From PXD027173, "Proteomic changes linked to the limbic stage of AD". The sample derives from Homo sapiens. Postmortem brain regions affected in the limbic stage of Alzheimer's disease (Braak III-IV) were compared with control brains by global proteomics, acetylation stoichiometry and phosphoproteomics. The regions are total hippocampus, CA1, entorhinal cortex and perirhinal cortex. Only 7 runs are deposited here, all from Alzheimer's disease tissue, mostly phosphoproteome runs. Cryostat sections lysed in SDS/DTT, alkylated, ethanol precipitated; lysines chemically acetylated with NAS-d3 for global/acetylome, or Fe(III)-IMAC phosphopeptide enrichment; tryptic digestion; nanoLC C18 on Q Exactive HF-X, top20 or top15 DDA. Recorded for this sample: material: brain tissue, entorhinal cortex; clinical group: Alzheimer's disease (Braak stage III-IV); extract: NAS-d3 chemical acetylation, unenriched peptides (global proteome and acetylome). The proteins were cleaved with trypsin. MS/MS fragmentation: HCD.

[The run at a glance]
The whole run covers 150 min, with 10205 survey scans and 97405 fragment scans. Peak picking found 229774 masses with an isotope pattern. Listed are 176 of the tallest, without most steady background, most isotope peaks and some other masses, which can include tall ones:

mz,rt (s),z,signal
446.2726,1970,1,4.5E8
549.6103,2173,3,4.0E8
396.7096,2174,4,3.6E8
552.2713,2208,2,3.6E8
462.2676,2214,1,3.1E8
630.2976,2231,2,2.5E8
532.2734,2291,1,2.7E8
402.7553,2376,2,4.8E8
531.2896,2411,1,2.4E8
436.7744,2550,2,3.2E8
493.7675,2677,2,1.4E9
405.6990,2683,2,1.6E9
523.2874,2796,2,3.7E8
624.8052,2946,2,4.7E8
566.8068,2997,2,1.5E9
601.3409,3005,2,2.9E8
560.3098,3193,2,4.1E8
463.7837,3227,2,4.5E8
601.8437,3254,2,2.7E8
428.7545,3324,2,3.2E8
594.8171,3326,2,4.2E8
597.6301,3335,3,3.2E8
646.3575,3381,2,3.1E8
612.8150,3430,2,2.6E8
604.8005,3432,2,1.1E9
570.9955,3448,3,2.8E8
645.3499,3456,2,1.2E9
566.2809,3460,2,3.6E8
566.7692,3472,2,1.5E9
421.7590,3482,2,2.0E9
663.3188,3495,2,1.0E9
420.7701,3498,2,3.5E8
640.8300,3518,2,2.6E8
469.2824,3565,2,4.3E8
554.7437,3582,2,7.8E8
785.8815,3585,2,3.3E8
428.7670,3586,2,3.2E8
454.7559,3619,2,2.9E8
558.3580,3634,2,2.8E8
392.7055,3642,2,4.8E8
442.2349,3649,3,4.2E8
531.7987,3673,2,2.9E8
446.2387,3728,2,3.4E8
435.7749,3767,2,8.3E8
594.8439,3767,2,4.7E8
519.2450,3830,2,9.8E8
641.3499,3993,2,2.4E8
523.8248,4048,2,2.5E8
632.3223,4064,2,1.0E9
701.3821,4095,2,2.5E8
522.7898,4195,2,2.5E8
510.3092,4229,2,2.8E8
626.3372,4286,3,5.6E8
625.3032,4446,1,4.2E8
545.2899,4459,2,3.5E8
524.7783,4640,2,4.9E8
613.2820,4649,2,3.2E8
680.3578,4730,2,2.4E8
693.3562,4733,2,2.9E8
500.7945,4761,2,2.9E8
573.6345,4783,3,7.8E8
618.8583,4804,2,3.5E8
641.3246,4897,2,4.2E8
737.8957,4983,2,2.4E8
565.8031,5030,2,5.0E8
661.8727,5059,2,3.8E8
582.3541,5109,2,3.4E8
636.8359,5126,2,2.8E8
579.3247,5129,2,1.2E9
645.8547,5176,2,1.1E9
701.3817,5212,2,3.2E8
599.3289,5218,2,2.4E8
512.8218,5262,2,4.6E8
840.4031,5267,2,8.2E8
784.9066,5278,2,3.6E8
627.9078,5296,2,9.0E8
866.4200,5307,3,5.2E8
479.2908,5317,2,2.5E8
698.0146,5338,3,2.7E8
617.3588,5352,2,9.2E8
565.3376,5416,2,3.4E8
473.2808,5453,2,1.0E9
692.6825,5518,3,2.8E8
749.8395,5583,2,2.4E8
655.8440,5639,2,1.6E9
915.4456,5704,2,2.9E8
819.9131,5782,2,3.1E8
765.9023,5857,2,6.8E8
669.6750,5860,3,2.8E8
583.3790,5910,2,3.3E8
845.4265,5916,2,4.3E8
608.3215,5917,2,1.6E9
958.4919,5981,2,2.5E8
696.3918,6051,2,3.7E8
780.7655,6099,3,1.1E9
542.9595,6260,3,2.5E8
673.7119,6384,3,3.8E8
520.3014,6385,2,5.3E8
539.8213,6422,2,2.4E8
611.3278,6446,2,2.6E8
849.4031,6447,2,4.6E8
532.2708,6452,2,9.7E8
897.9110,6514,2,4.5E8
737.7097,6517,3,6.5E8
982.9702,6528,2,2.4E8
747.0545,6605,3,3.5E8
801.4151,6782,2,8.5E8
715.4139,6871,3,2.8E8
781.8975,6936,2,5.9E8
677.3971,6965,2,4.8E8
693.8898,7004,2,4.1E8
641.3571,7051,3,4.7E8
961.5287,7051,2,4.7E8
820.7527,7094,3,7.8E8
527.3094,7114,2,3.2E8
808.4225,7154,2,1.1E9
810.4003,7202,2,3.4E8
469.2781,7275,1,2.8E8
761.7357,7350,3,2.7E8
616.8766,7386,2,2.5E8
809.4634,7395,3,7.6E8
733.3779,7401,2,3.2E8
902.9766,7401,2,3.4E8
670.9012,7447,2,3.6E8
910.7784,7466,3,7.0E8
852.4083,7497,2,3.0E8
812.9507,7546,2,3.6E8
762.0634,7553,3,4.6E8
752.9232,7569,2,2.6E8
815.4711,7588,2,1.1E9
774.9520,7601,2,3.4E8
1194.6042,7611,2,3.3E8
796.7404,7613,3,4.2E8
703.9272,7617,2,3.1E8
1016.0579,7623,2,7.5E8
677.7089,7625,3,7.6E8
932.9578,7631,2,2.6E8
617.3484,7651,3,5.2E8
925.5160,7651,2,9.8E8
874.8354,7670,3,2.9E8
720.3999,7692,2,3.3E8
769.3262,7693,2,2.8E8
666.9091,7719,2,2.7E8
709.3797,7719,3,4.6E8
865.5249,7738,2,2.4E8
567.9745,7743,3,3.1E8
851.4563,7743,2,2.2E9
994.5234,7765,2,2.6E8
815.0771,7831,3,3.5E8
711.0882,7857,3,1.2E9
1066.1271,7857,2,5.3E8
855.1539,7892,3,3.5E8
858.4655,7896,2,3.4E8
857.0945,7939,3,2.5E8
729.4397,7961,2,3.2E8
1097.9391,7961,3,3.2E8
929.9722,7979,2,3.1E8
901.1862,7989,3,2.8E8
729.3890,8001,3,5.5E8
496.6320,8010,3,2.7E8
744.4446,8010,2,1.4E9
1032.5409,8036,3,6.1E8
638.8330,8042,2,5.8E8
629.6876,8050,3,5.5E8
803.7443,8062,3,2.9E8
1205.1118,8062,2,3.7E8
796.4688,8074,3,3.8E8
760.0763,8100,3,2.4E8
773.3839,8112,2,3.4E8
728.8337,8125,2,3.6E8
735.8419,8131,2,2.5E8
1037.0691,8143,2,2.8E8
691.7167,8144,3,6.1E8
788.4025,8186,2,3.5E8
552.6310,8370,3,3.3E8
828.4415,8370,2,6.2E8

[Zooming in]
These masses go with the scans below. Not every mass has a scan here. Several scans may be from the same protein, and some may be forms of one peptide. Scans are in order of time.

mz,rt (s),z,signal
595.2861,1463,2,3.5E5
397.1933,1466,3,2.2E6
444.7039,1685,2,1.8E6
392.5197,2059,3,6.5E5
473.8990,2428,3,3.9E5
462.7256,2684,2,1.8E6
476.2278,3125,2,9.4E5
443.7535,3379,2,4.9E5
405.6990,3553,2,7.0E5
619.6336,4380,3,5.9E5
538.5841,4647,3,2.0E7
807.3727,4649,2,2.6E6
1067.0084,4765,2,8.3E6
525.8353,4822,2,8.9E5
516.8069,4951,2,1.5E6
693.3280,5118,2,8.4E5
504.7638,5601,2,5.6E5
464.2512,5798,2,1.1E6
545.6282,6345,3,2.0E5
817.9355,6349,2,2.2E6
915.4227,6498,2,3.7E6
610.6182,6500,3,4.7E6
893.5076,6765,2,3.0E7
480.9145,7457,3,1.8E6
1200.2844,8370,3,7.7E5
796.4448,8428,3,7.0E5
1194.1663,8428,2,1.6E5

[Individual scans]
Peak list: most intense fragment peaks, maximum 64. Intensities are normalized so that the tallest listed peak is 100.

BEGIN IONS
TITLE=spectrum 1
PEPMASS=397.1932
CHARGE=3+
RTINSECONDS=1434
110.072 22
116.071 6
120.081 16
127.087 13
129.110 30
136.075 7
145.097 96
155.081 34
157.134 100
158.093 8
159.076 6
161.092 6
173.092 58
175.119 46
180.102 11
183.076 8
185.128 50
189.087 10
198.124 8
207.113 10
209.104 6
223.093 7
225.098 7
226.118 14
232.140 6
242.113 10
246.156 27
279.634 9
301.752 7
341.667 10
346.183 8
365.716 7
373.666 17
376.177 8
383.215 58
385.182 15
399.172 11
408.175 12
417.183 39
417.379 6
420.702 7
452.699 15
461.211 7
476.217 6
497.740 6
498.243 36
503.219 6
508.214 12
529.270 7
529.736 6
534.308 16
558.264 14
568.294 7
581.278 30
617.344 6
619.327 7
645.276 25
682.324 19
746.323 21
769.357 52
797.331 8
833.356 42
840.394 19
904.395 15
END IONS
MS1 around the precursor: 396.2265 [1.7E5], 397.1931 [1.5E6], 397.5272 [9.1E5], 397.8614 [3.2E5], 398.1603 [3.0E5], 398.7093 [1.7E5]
Possible identities:
- LATASTM(+15.99)DHAR, 99%
Ion assignments:
| m/z | ion |
|---|---|
| 157.134 | a2 |
| 145.097 | internal AT-CO |
| 173.092 | internal AT |
| 383.215 | y3 |
| 769.357 | y7-CH4SO |
| 185.128 | b2 |
| 175.119 | y1 |
| 833.356 | y7 |
| 417.183 | y7++ |
| 498.243 | y4 |
| 155.081 | internal AT-H2O |
| 581.278 | y5-CH4SO |
| 246.156 | y2 |
| 645.276 | y5 |
| 110.072 | H immonium |
| 746.323 | y6 |
| 840.394 | y8-CH4SO |
| 682.324 | y6-CH4SO |
| 373.666 | y6++ |
| 452.699 | y8++ |
| 385.182 | y7-CH4SO++ |
| 904.395 | y8 |
| 408.175 | y7-H2O++ |
| 189.087 | internal ST |
| 341.667 | y6-CH4SO++ |
| 158.093 | y1-NH3 |
| 420.702 | y8-CH4SO++ |
| 161.092 | internal ST-CO |
| 529.736 | y10-H2O++ |
| 503.219 | y9++ |
| 159.076 | internal AS |
| 209.104 | internal HA |

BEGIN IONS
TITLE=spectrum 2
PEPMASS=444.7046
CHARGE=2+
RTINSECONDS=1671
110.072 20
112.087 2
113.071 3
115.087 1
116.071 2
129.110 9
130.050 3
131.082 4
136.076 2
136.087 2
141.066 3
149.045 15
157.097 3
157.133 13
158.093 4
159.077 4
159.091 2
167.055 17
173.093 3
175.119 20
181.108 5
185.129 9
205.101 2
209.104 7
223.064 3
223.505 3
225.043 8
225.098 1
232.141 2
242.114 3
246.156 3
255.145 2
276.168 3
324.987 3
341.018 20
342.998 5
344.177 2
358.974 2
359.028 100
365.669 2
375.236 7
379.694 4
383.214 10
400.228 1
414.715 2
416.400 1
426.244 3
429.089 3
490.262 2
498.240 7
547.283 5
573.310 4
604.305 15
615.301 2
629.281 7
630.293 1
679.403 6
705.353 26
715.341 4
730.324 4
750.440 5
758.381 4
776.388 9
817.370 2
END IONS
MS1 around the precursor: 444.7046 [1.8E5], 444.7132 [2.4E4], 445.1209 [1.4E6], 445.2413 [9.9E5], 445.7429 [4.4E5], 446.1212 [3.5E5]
Against scan 1, the neutral mass is about 301.16 Da lighter. Shared peaks include that scan's y1, y2, y3 and y4.
Possible identities:
- ASTMDHAR, 99%
Ion assignments:
| m/z | ion |
|---|---|
| 110.072 | H immonium |
| 175.119 | y1 |
| 383.214 | y3 |
| 498.240 | y4 |
| 629.281 | y5 |
| 730.324 | y6 |
| 131.082 | a2 |
| 159.077 | b2 |
| 158.093 | y1-NH3 |
| 246.156 | y2 |
| 141.066 | b2-H2O |
| 242.114 | b3-H2O |
| 112.087 | R-NH3 immonium |
| 817.370 | y7 |
| 365.669 | y6++ |

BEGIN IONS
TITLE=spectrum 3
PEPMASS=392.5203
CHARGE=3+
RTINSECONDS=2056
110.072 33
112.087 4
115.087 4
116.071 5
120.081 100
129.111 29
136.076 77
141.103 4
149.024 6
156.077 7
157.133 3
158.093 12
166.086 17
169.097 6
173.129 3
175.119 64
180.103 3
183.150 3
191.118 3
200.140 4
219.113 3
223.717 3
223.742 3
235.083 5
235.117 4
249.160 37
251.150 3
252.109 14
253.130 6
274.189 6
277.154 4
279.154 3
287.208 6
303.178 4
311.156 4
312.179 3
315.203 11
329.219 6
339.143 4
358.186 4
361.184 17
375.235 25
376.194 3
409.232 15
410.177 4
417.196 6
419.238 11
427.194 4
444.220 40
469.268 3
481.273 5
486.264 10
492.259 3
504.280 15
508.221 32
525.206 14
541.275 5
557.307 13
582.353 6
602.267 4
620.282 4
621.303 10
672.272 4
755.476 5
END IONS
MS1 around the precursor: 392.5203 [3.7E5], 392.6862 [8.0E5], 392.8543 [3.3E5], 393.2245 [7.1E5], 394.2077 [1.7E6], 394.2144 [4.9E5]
Possible identities:
- NHSADFETVR, 99%
Ion assignments:
| m/z | ion |
|---|---|
| 120.081 | F immonium |
| 175.119 | y1 |
| 110.072 | H immonium |
| 375.235 | y3 |
| 504.280 | y4 |
| 525.206 | b5 |
| 252.109 | b2 |
| 158.093 | y1-NH3 |
| 486.264 | y4-H2O |
| 274.189 | y2 |
| 235.083 | b2-NH3 |
| 410.177 | b4 |
| 112.087 | R-NH3 immonium |
| 339.143 | b3 |
| 672.272 | b6 |

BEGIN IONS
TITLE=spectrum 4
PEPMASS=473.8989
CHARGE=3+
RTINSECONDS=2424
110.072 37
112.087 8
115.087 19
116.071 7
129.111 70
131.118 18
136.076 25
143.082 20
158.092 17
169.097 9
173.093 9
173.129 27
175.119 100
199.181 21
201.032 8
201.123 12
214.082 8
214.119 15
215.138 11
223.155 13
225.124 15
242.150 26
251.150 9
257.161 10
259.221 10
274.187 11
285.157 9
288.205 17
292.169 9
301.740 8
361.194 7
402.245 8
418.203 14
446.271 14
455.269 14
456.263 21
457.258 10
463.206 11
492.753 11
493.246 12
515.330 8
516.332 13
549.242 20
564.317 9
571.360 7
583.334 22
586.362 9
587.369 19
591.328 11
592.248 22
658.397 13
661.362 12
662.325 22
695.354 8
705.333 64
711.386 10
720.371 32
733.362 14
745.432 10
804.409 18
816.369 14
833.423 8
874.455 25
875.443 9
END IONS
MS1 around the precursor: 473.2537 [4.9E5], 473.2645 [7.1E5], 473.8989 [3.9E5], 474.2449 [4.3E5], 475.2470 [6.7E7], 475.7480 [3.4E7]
Possible identities:
- GC(+57.02)SLQYQHATVR, 99%
Ion assignments:
| m/z | ion |
|---|---|
| 175.119 | y1 |
| 110.072 | H immonium |
| 874.455 | y7 |
| 136.076 | Y immonium |
| 583.334 | y5 |
| 158.092 | y1-NH3 |
| 446.271 | y4 |
| 493.246 | y8-NH3++ |
| 274.187 | y2 |
| 492.753 | y8-H2O++ |
| 711.386 | y6 |
| 257.161 | y2-NH3 |
| 292.169 | y5++ |
| 112.087 | R-NH3 immonium |

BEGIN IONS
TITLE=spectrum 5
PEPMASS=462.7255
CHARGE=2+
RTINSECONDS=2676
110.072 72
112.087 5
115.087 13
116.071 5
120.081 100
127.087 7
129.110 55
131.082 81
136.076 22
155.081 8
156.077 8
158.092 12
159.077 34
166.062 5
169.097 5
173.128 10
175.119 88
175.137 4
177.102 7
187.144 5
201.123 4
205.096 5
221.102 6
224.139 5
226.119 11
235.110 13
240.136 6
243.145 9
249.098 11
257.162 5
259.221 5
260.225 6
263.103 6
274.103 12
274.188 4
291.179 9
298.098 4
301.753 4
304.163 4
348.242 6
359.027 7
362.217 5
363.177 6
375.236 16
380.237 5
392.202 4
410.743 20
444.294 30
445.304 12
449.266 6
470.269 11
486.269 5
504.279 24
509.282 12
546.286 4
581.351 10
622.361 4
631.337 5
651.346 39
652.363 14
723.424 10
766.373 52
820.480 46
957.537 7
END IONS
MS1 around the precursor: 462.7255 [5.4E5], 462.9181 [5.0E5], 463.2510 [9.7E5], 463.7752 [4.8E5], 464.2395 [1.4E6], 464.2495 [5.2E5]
Relative to scan 3, this peptide measures about 251.10 Da lighter. The peaks in common include scan 3's y1, y2, y3 and y4. Shifted by that mass: scan 3's b4 to 159.077 (b2 here), b5 to 274.103 (b3 here).
Possible identities:
- SADFETVR, 99%
Ion assignments:
| m/z | ion |
|---|---|
| 120.081 | F immonium |
| 175.119 | y1 |
| 131.082 | a2 |
| 766.373 | y6 |
| 651.346 | y5 |
| 159.077 | b2 |
| 504.279 | y4 |
| 375.236 | y3 |
| 274.103 | b3 |
| 158.092 | y1-NH3 |
| 173.128 | internal TV-CO |
| 263.103 | internal DF |
| 257.162 | y2-NH3 |
| 486.269 | y4-H2O |
| 112.087 | R-NH3 immonium |
| 274.188 | y2 |
| 201.123 | internal TV |

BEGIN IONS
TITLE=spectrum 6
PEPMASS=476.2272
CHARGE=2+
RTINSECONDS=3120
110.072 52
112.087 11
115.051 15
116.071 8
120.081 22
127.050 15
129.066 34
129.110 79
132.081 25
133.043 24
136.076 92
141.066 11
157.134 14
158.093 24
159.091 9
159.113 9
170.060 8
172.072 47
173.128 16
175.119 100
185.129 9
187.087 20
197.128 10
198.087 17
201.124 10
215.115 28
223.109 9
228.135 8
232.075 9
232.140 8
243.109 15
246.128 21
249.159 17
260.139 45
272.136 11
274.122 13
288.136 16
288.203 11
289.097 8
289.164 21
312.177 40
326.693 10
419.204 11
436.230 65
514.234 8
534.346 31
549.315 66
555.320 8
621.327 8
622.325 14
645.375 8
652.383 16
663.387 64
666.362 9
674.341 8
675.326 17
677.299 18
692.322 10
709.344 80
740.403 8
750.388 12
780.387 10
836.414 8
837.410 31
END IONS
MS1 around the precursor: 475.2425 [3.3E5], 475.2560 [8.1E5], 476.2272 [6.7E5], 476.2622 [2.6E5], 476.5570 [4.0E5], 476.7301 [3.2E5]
Possible identities:
- GGGAC(+57.02)LFNR, 99%
Ion assignments:
| m/z | ion |
|---|---|
| 175.119 | y1 |
| 709.344 | y5 |
| 549.315 | y4 |
| 436.230 | y3 |
| 172.072 | b3 |
| 837.410 | y7 |
| 215.115 | a4 |
| 158.093 | y1-NH3 |
| 133.043 | C(cam) immonium |
| 120.081 | F immonium |
| 289.164 | y2 |
| 115.051 | b2 |
| 243.109 | b4 |
| 419.204 | y7++ |
| 272.136 | y2-NH3 |
| 112.087 | R-NH3 immonium |
| 780.387 | y6 |
| 692.322 | y5-NH3 |
| 289.097 | internal GAC(+57.02) |

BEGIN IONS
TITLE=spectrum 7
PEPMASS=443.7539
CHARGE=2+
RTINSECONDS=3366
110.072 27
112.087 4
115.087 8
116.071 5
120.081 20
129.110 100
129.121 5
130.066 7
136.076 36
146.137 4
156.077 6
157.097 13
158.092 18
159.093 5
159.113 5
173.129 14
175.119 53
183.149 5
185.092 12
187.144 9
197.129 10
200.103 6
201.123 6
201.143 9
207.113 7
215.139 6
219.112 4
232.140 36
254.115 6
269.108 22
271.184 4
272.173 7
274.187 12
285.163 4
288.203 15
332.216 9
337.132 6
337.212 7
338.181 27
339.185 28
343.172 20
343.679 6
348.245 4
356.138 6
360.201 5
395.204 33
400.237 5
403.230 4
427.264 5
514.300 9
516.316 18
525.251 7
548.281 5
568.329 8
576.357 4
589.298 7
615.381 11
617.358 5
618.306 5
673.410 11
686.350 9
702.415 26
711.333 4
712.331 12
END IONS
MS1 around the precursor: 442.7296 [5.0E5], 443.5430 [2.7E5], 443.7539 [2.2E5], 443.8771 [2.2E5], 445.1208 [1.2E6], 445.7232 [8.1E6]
Possible identities:
- SPSVLEVR, 99%
Ion assignments:
| m/z | ion |
|---|---|
| 175.119 | y1 |
| 702.415 | y6 |
| 158.092 | y1-NH3 |
| 516.316 | y4 |
| 157.097 | a2 |
| 185.092 | b2 |
| 274.187 | y2 |
| 615.381 | y5 |
| 254.115 | b3-H2O |
| 400.237 | y7++ |
| 112.087 | R-NH3 immonium |
| 403.230 | y3 |

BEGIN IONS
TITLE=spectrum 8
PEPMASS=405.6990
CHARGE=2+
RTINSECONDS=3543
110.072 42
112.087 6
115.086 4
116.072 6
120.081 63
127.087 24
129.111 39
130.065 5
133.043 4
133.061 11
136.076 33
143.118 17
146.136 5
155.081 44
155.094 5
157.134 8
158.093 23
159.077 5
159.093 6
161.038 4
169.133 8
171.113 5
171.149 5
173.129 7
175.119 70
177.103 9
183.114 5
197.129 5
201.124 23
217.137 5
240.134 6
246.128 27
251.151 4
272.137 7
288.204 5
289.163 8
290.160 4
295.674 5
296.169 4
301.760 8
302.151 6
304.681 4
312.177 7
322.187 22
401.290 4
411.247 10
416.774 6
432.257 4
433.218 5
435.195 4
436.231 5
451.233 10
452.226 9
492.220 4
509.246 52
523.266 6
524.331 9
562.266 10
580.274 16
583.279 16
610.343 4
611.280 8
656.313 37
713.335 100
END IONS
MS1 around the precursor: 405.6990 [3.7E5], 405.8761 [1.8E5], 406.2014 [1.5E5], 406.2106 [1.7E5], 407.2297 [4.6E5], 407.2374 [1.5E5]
Possible identities:
- PGFGYGGR, 99%
Ion assignments:
| m/z | ion |
|---|---|
| 713.335 | y7 |
| 175.119 | y1 |
| 120.081 | F immonium |
| 509.246 | y5 |
| 155.081 | b2 |
| 656.313 | y6 |
| 136.076 | Y immonium |
| 127.087 | a2 |
| 158.093 | y1-NH3 |
| 452.226 | y4 |
| 289.163 | y3 |
| 272.137 | y3-NH3 |
| 112.087 | R-NH3 immonium |
| 302.151 | b3 |
| 492.220 | y5-NH3 |
| 435.195 | y4-NH3 |

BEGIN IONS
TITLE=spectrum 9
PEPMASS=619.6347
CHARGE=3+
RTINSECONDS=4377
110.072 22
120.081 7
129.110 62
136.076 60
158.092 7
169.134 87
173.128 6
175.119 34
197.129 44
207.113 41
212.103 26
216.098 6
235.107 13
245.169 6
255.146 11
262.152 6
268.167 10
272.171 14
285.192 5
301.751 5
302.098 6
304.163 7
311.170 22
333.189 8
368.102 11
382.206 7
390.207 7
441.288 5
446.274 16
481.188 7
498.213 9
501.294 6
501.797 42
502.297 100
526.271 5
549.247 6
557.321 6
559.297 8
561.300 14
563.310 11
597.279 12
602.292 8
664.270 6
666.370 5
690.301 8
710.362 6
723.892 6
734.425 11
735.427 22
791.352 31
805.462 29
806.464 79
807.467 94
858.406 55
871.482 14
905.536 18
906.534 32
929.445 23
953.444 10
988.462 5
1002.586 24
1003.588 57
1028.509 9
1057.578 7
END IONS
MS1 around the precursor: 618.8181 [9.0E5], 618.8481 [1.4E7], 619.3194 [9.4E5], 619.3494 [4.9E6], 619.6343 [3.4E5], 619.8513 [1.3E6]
Possible identities:
- C(+57.02)THVVINEITQEEER, 80%
Ion assignments:
| m/z | ion |
|---|---|
| 175.119 | y1 |
| 791.352 | y6 |
| 110.072 | H immonium |
| 597.279 | b5 |
| 953.444 | b8 |
| 498.213 | b4 |
| 690.301 | y5 |
| 158.092 | y1-NH3 |
| 304.163 | y2 |
| 710.362 | b6 |

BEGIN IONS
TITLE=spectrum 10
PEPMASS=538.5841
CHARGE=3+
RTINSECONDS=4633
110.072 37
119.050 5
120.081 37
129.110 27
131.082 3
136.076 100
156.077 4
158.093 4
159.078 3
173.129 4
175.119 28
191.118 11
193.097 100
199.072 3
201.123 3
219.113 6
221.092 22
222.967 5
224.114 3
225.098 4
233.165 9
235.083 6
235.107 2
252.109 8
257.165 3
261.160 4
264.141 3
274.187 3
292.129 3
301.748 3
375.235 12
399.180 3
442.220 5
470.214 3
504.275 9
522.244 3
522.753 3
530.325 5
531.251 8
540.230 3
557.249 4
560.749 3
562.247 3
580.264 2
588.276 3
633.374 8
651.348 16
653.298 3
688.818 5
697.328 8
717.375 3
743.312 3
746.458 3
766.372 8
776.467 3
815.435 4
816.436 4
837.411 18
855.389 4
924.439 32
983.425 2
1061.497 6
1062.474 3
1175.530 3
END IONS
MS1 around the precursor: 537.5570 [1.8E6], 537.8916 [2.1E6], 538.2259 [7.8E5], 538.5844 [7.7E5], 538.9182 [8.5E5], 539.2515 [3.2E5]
Compared with scan 3, the neutral mass is about 438.19 Da heavier. Recurring here: that scan's y1, y2, y3 and y4.
Possible identities:
- GYAFNHSADFETVR, 99%
Ion assignments:
| m/z | ion |
|---|---|
| 136.076 | Y immonium |
| 193.097 | a2 |
| 120.081 | F immonium |
| 110.072 | H immonium |
| 924.439 | y8 |
| 175.119 | y1 |
| 221.092 | b2 |
| 837.411 | y7 |
| 651.348 | y5 |
| 375.235 | y3 |
| 191.118 | internal AF-CO |
| 504.275 | y4 |
| 531.251 | y9++ |
| 766.372 | y6 |
| 252.109 | internal NH |
| 697.328 | y12++ |
| 1061.497 | y9 |
| 219.113 | internal AF |
| 688.818 | y12-NH3++ |
| 158.093 | y1-NH3 |
| 225.098 | internal HS |
| 173.129 | internal TV-CO |
| 274.187 | y2 |
| 201.123 | internal TV |
| 224.114 | internal NH-CO |
| 131.082 | internal SA-CO |
| 653.298 | y11-NH3++ |
| 1175.530 | y10 |
| 399.180 | internal FNH |
| 159.078 | internal SA |
| 292.129 | b3 |
| 588.276 | y10++ |
| 470.214 | internal AFNH |
| 522.244 | y9-H2O++ |
| 235.107 | internal YA |

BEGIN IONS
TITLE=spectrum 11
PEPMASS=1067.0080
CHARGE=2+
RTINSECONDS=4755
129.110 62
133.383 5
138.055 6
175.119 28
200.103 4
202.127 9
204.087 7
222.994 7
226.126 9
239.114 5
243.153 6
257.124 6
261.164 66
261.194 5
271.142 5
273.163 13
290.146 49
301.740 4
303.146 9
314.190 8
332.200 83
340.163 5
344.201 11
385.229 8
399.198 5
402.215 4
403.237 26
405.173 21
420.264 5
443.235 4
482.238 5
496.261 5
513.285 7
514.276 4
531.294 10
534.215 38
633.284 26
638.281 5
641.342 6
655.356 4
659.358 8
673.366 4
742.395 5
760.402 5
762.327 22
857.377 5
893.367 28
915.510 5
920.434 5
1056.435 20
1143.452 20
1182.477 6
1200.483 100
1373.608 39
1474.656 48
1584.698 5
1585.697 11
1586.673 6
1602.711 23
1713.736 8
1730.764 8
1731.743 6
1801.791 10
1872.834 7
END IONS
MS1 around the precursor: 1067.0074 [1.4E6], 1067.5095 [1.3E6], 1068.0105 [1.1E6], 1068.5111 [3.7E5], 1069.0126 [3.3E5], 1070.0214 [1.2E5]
Possible identities: unidentified

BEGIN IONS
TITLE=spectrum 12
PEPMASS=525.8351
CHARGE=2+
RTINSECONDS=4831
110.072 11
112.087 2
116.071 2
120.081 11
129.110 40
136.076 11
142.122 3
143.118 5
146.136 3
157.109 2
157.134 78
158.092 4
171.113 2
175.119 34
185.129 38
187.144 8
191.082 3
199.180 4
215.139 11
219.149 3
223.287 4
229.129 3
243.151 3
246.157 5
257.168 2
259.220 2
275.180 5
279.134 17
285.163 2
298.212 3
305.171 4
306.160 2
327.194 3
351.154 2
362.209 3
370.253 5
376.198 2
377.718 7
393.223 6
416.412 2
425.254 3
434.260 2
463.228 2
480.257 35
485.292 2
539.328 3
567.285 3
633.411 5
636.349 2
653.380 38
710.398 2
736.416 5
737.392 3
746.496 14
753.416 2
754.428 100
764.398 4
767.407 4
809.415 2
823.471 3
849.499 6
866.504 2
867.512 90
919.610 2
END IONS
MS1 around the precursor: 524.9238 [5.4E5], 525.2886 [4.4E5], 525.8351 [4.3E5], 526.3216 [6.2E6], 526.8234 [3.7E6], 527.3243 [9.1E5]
Possible identities: none found

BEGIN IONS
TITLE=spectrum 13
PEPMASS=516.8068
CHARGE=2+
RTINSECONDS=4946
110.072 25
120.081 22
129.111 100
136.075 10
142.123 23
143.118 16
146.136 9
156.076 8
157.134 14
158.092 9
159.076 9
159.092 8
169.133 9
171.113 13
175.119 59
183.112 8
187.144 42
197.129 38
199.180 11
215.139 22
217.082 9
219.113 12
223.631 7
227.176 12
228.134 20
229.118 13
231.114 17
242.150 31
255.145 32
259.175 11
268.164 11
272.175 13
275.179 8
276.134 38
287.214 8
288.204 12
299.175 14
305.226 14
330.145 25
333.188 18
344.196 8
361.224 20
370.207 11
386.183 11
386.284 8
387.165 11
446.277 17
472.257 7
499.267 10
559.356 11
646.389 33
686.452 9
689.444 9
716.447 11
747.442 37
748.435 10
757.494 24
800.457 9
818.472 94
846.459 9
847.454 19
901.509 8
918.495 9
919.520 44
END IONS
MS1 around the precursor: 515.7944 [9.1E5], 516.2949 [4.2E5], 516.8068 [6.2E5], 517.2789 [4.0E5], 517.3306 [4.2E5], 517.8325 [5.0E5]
Possible identities:
- ITATSLLGTR, 99%
Ion assignments:
| m/z | ion |
|---|---|
| 818.472 | y8 |
| 175.119 | y1 |
| 919.520 | y9 |
| 187.144 | a2 |
| 197.129 | b2-H2O |
| 747.442 | y7 |
| 646.389 | y6 |
| 215.139 | b2 |
| 333.188 | y3 |
| 446.277 | y4 |
| 268.164 | b3-H2O |
| 559.356 | y5 |
| 800.457 | y8-H2O |
| 158.092 | y1-NH3 |
| 901.509 | y9-H2O |

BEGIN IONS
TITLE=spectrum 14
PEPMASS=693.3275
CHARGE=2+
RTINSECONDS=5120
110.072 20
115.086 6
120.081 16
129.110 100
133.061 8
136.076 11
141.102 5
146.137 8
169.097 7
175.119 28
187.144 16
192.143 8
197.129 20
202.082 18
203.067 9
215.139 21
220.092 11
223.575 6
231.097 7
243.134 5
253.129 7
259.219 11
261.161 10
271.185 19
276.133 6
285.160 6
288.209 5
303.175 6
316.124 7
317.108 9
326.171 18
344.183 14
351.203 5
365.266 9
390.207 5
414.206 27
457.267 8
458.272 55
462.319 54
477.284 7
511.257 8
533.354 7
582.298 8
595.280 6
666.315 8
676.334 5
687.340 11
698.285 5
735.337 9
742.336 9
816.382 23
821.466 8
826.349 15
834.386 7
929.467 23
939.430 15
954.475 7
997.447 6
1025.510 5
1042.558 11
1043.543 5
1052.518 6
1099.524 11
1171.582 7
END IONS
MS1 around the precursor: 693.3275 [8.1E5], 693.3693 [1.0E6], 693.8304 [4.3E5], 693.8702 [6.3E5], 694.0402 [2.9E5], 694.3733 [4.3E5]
Possible identities:
- HTLDGAAC(+57.02)LLNSN, 99%
Ion assignments:
| m/z | ion |
|---|---|
| 110.072 | H immonium |
| 202.082 | y2-H2O |
| 826.349 | b8 |
| 939.430 | b9 |
| 220.092 | y2 |
| 317.108 | y3-NH3 |
| 203.067 | y2-NH3 |
| 666.315 | b7 |
| 133.061 | y1 |
| 316.124 | y3-H2O |
| 595.280 | b6 |
| 1052.518 | b10 |

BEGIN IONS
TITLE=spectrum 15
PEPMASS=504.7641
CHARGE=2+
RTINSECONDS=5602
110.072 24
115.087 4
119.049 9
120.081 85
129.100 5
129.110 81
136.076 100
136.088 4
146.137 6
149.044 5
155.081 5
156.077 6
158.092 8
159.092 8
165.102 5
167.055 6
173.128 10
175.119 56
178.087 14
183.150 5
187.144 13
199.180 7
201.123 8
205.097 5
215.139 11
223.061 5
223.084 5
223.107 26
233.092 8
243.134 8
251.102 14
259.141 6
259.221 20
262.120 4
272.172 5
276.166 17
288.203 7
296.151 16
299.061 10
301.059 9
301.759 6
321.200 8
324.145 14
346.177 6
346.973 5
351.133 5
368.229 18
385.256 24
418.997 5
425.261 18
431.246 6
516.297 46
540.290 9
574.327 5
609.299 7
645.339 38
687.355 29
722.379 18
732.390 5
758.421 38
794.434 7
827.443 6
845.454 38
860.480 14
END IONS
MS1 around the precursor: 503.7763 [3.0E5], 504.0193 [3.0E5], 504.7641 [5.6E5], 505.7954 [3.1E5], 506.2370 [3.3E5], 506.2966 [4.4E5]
Possible identities:
- YSLEMPIR, 99%
Ion assignments:
| m/z | ion |
|---|---|
| 136.076 | Y immonium |
| 175.119 | y1 |
| 516.297 | y4 |
| 758.421 | y6 |
| 645.339 | y5 |
| 845.454 | y7 |
| 223.107 | a2 |
| 385.256 | y3 |
| 368.229 | y3-NH3 |
| 251.102 | b2 |
| 215.139 | internal LE-CO |
| 173.128 | internal SL-CO |
| 243.134 | internal LE |
| 201.123 | internal SL |
| 158.092 | y1-NH3 |
| 233.092 | b2-H2O |
| 288.203 | y2 |
| 346.177 | b3-H2O |
| 827.443 | y7-H2O |

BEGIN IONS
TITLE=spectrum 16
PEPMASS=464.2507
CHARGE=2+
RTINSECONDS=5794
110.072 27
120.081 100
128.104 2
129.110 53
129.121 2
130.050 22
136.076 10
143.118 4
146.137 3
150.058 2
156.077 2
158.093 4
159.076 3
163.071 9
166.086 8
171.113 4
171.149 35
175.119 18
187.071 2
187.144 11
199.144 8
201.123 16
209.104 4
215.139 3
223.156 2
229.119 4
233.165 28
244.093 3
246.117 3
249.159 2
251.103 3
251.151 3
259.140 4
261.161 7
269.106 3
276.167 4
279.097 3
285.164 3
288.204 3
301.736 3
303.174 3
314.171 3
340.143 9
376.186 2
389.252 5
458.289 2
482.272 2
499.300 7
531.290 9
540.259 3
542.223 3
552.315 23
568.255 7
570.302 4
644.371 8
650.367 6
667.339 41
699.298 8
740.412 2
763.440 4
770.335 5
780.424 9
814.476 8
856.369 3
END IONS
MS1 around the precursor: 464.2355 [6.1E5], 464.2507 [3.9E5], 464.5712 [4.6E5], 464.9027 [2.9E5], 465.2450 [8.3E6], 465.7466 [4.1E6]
Possible identities:
- FLDYLTR, 99%
Ion assignments:
| m/z | ion |
|---|---|
| 120.081 | F immonium |
| 667.339 | y5 |
| 233.165 | a2 |
| 552.315 | y4 |
| 175.119 | y1 |
| 201.123 | internal LD-CO |
| 187.144 | internal LT-CO |
| 136.076 | Y immonium |
| 780.424 | y6 |
| 261.161 | b2 |
| 389.252 | y3 |
| 259.140 | y2-NH3 |
| 229.119 | internal LD |
| 158.093 | y1-NH3 |
| 276.167 | y2 |
| 279.097 | internal DY |
| 251.103 | internal DY-CO |
| 215.139 | internal LT |
| 376.186 | b3 |

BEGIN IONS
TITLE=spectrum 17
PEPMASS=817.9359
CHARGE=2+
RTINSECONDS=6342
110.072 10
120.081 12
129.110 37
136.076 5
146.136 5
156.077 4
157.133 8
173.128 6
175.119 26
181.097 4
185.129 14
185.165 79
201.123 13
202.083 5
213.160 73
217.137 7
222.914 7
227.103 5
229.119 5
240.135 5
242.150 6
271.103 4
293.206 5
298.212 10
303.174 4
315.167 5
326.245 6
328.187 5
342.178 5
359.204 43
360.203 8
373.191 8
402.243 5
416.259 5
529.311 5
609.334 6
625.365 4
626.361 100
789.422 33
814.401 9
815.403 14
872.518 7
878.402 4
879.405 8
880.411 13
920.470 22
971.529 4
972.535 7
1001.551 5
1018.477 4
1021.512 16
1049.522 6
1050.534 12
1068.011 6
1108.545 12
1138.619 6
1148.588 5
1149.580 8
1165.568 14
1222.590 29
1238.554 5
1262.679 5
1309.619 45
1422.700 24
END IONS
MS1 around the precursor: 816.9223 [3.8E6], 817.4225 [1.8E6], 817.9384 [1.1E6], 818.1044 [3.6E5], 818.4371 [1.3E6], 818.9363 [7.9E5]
Possible identities:
- IVLSGGSTMYPGLPSR, 99%
Ion assignments:
| m/z | ion |
|---|---|
| 626.361 | y6 |
| 185.165 | a2 |
| 213.160 | b2 |
| 1309.619 | y13 |
| 359.204 | y3 |
| 789.422 | y7 |
| 1222.590 | y12 |
| 175.119 | y1 |
| 1422.700 | y14 |
| 920.470 | y8 |
| 1021.512 | y9 |
| 1165.568 | y11 |
| 201.123 | internal LS |
| 1108.545 | y10 |
| 326.245 | b3 |
| 173.128 | internal LS-CO |
| 609.334 | y6-NH3 |
| 315.167 | internal LSGG |
| 136.076 | Y immonium |
| 342.178 | y3-NH3 |
| 529.311 | y5 |
| 202.083 | internal SGG |

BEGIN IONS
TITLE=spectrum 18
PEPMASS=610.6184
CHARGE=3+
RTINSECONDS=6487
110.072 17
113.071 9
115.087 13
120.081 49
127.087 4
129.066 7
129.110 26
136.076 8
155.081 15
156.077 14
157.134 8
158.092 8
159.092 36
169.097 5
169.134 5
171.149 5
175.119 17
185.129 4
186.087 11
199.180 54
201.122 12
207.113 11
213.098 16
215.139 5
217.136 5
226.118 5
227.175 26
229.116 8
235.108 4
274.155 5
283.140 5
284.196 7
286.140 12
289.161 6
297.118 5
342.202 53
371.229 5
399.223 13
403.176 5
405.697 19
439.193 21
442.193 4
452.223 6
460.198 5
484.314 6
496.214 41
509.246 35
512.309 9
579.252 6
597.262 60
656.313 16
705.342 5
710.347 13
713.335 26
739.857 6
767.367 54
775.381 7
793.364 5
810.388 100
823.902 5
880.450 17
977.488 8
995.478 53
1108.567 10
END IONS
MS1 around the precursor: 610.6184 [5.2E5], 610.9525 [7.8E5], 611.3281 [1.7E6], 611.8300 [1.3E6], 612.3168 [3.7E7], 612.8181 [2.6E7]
Compared with scan 8, the neutral mass is about 1019.45 Da heavier. Shared peaks include that scan's y1, y3, y4, y5, y6 and y7.
Possible identities:
- FSWGAEGQR(+0.98)PGFGYGGR, 85%
Ion assignments:
| m/z | ion |
|---|---|
| 810.388 | y8 |
| 120.081 | F immonium |
| 159.092 | W immonium |
| 509.246 | y5 |
| 713.335 | y7 |
| 405.697 | y8++ |
| 175.119 | y1 |
| 656.313 | y6 |
| 207.113 | a2 |
| 136.076 | Y immonium |
| 158.092 | y1-NH3 |
| 579.252 | b11-NH3++ |
| 289.161 | y3 |
| 452.223 | y4 |
| 460.198 | b4-H2O |
| 793.364 | y8-NH3 |
| 403.176 | b3-H2O |
| 235.108 | b2 |

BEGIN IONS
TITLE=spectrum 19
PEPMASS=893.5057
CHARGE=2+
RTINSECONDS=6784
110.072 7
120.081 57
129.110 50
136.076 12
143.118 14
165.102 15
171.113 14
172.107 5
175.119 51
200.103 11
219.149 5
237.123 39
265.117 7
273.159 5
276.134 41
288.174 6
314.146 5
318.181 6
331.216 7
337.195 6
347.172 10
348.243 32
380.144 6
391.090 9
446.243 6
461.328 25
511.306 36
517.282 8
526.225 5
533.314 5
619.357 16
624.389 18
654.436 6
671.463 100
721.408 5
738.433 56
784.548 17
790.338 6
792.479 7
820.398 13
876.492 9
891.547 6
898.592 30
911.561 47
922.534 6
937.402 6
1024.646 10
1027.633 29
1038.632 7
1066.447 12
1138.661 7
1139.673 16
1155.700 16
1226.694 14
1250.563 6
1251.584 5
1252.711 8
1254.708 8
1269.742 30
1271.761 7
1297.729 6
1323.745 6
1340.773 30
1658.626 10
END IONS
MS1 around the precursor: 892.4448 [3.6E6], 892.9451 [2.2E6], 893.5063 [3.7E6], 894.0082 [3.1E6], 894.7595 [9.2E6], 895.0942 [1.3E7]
Possible identities: no peptide assigned

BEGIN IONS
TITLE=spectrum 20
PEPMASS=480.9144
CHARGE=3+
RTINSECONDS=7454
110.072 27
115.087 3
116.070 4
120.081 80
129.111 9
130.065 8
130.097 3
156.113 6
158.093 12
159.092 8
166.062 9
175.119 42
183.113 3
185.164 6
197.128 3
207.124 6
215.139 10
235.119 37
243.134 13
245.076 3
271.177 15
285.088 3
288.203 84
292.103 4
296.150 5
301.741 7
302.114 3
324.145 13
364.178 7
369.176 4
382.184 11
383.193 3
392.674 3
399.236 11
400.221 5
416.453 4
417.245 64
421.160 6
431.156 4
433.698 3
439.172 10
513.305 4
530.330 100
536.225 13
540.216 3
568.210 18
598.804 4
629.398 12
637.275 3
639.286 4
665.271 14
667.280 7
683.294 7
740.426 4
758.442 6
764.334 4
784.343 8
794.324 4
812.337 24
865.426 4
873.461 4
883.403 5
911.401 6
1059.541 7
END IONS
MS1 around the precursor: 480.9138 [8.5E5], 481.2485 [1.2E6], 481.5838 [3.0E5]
Possible identities:
- FPHWDEVLELR, 99%
Ion assignments:
| m/z | ion |
|---|---|
| 530.330 | y4 |
| 288.203 | y2 |
| 120.081 | F immonium |
| 417.245 | y3 |
| 175.119 | y1 |
| 235.119 | internal PH |
| 110.072 | H immonium |
| 812.337 | b6 |
| 271.177 | y2-NH3 |
| 665.271 | internal PHWDE |
| 243.134 | internal LE |
| 324.145 | internal HW |
| 536.225 | internal PHWD |
| 629.398 | y5 |
| 158.093 | y1-NH3 |
| 382.184 | b3 |
| 399.236 | y3-H2O |
| 439.172 | internal HWD |
| 215.139 | internal LE-CO |
| 784.343 | a6 |
| 159.092 | W immonium |
| 683.294 | b5 |
| 1059.541 | y8 |
| 364.178 | b3-H2O |
| 911.401 | b7 |
| 207.124 | internal PH-CO |
| 758.442 | y6 |
| 296.150 | internal HW-CO |
| 400.221 | y3-NH3 |
| 794.324 | b6-H2O |
| 740.426 | y6-H2O |
| 764.334 | internal PHWDEV |
| 513.305 | y4-NH3 |
| 873.461 | y7 |
| 431.156 | internal WDE |
| 598.804 | y9++ |
| 302.114 | internal WD |
| 245.076 | internal DE |

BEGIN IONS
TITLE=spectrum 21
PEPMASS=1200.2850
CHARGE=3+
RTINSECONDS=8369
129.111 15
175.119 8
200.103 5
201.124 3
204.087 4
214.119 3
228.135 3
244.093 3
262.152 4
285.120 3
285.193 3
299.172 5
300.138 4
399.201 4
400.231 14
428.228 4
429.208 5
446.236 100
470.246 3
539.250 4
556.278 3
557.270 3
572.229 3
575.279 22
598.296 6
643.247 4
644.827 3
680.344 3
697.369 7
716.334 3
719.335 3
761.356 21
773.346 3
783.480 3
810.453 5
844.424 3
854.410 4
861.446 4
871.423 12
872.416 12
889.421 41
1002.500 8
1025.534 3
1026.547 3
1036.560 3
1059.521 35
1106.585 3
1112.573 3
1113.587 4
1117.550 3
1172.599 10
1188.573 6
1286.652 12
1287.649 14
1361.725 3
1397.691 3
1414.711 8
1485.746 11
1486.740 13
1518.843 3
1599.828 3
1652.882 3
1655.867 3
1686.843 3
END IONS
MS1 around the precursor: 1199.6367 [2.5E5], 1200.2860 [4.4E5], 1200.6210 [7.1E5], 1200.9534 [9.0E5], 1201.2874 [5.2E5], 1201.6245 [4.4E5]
Possible identities:
- GVGVNEYGLPMAVAQVLSQSLAQNLGIQWEPSSR, 99%
Ion assignments:
| m/z | ion |
|---|---|
| 446.236 | y4 |
| 889.421 | y7 |
| 1059.521 | y9 |
| 575.279 | y5 |
| 761.356 | y6 |
| 1287.649 | b13 |
| 1486.740 | b15 |
| 872.416 | b9-NH3 |
| 1286.652 | y11 |
| 871.423 | b9-H2O |
| 1485.746 | y13 |
| 1172.599 | y10 |
| 175.119 | y1 |
| 1414.711 | y12 |
| 1002.500 | y8 |
| 1188.573 | b12 |
| 429.208 | y4-NH3 |
| 200.103 | internal AQ |
| 299.172 | internal VAQ |
| 262.152 | y2 |
| 300.138 | internal PMA |
| 428.228 | y4-H2O |
| 539.250 | b6-NH3 |
| 470.246 | internal PMAVA |
| 719.335 | b7 |
| 1397.691 | y12-NH3 |
| 1112.573 | y20-NH3++ |
| 228.135 | internal QV |
| 1117.550 | b11 |
| 557.270 | y5-H2O |
| 244.093 | internal NE |
| 201.124 | internal LS |
| 214.119 | b3 |
| 556.278 | b6 |

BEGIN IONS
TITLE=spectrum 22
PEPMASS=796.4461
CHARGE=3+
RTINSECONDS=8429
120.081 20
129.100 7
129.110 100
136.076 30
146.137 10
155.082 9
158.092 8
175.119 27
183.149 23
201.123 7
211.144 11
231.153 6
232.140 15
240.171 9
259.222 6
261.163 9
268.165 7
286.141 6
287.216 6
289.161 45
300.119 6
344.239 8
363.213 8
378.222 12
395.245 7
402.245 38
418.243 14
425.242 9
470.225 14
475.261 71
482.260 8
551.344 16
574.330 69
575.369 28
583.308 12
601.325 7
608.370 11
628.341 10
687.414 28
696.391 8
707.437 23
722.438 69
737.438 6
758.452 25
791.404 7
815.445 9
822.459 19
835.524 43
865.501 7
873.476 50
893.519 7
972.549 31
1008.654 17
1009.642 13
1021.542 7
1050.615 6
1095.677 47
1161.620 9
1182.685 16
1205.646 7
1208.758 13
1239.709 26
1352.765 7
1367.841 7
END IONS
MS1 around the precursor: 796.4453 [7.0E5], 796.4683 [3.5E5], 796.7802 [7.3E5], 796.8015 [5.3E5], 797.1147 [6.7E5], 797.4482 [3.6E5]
Possible identities:
- ETSLGLLTGYLGPIVDAIVGSVGR, 99%
Ion assignments:
| m/z | ion |
|---|---|
| 475.261 | y5 |
| 574.330 | y6 |
| 873.476 | y9 |
| 972.549 | y10 |
| 136.076 | Y immonium |
| 687.414 | y7 |
| 175.119 | y1 |
| 1239.709 | y13 |
| 758.452 | y8 |
| 1182.685 | y12 |
| 232.140 | y2 |
| 470.225 | b5-H2O |
| 418.243 | y4 |
| 583.308 | b6-H2O |
| 425.242 | internal PIVD |
| 815.445 | b8 |
| 158.092 | y1-NH3 |
| 696.391 | b7-H2O |
| 268.165 | internal LGP |
| 601.325 | b6 |
| 1205.646 | b12 |
| 286.141 | internal VDA |
| 300.119 | b3-H2O |

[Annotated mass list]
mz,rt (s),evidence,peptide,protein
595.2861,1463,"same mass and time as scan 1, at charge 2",LATASTM(+15.99)DHAR,MBP
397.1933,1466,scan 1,LATASTM(+15.99)DHAR,MBP
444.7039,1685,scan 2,ASTMDHAR,MBP
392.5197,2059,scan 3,NHSADFETVR,ACTR2
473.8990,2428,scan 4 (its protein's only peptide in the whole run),GC(+57.02)SLQYQHATVR,TMEM132B (rests on one peptide)
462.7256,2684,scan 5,SADFETVR,ACTR2
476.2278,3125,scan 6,GGGAC(+57.02)LFNR,ADAM23
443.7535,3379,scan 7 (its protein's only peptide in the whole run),SPSVLEVR,RAB3IP (rests on one peptide)
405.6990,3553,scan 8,PGFGYGGR,MBP
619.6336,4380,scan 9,C(+57.02)THVVINEITQEEER (uncertain),"ANO6, if the peptide is right"
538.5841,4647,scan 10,GYAFNHSADFETVR,ACTR2
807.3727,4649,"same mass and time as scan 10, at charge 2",GYAFNHSADFETVR,ACTR2
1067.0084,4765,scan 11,not assigned,-
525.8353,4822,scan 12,not assigned,-
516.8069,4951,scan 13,ITATSLLGTR,BCL2L13
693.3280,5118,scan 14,HTLDGAAC(+57.02)LLNSN,MOB4
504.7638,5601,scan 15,YSLEMPIR,TRAPPC4
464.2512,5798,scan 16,FLDYLTR,RASAL1
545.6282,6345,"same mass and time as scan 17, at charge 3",IVLSGGSTMYPGLPSR,ACTR2
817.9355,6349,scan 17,IVLSGGSTMYPGLPSR,ACTR2
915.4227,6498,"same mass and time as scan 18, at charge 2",FSWGAEGQR(+0.98)PGFGYGGR,MBP
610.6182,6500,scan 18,FSWGAEGQR(+0.98)PGFGYGGR,MBP
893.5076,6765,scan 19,not assigned,-
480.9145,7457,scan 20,FPHWDEVLELR,RASAL1
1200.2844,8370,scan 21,GVGVNEYGLPMAVAQVLSQSLAQNLGIQWEPSSR,ADAM23
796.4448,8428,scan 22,ETSLGLLTGYLGPIVDAIVGSVGR,RASAL1
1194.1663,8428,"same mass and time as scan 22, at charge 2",ETSLGLLTGYLGPIVDAIVGSVGR,RASAL1

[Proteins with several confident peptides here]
- Scans 1, 2, 8 and 18: 4 peptides of Myelin basic protein (MBP, P02686). These scans cover residues 149-159 and 248-264 of its 304 residues.
- Scans 3, 5, 10 and 17: 4 peptides of Actin-related protein 2 (ACTR2, P61160). These scans cover residues 201-214 and 301-316 of its 394 residues.
- Scans 6 and 21: 2 peptides of Disintegrin and metalloproteinase domain-containing protein 23 (ADAM23, O75077). These scans cover residues 413-446 and 487-495 of its 832 residues.
- Scans 16, 20 and 22: 3 peptides of RasGAP-activating-like protein 1 (RASAL1, O95294). These scans cover residues 177-187, 322-328 and 409-432 of its 804 residues.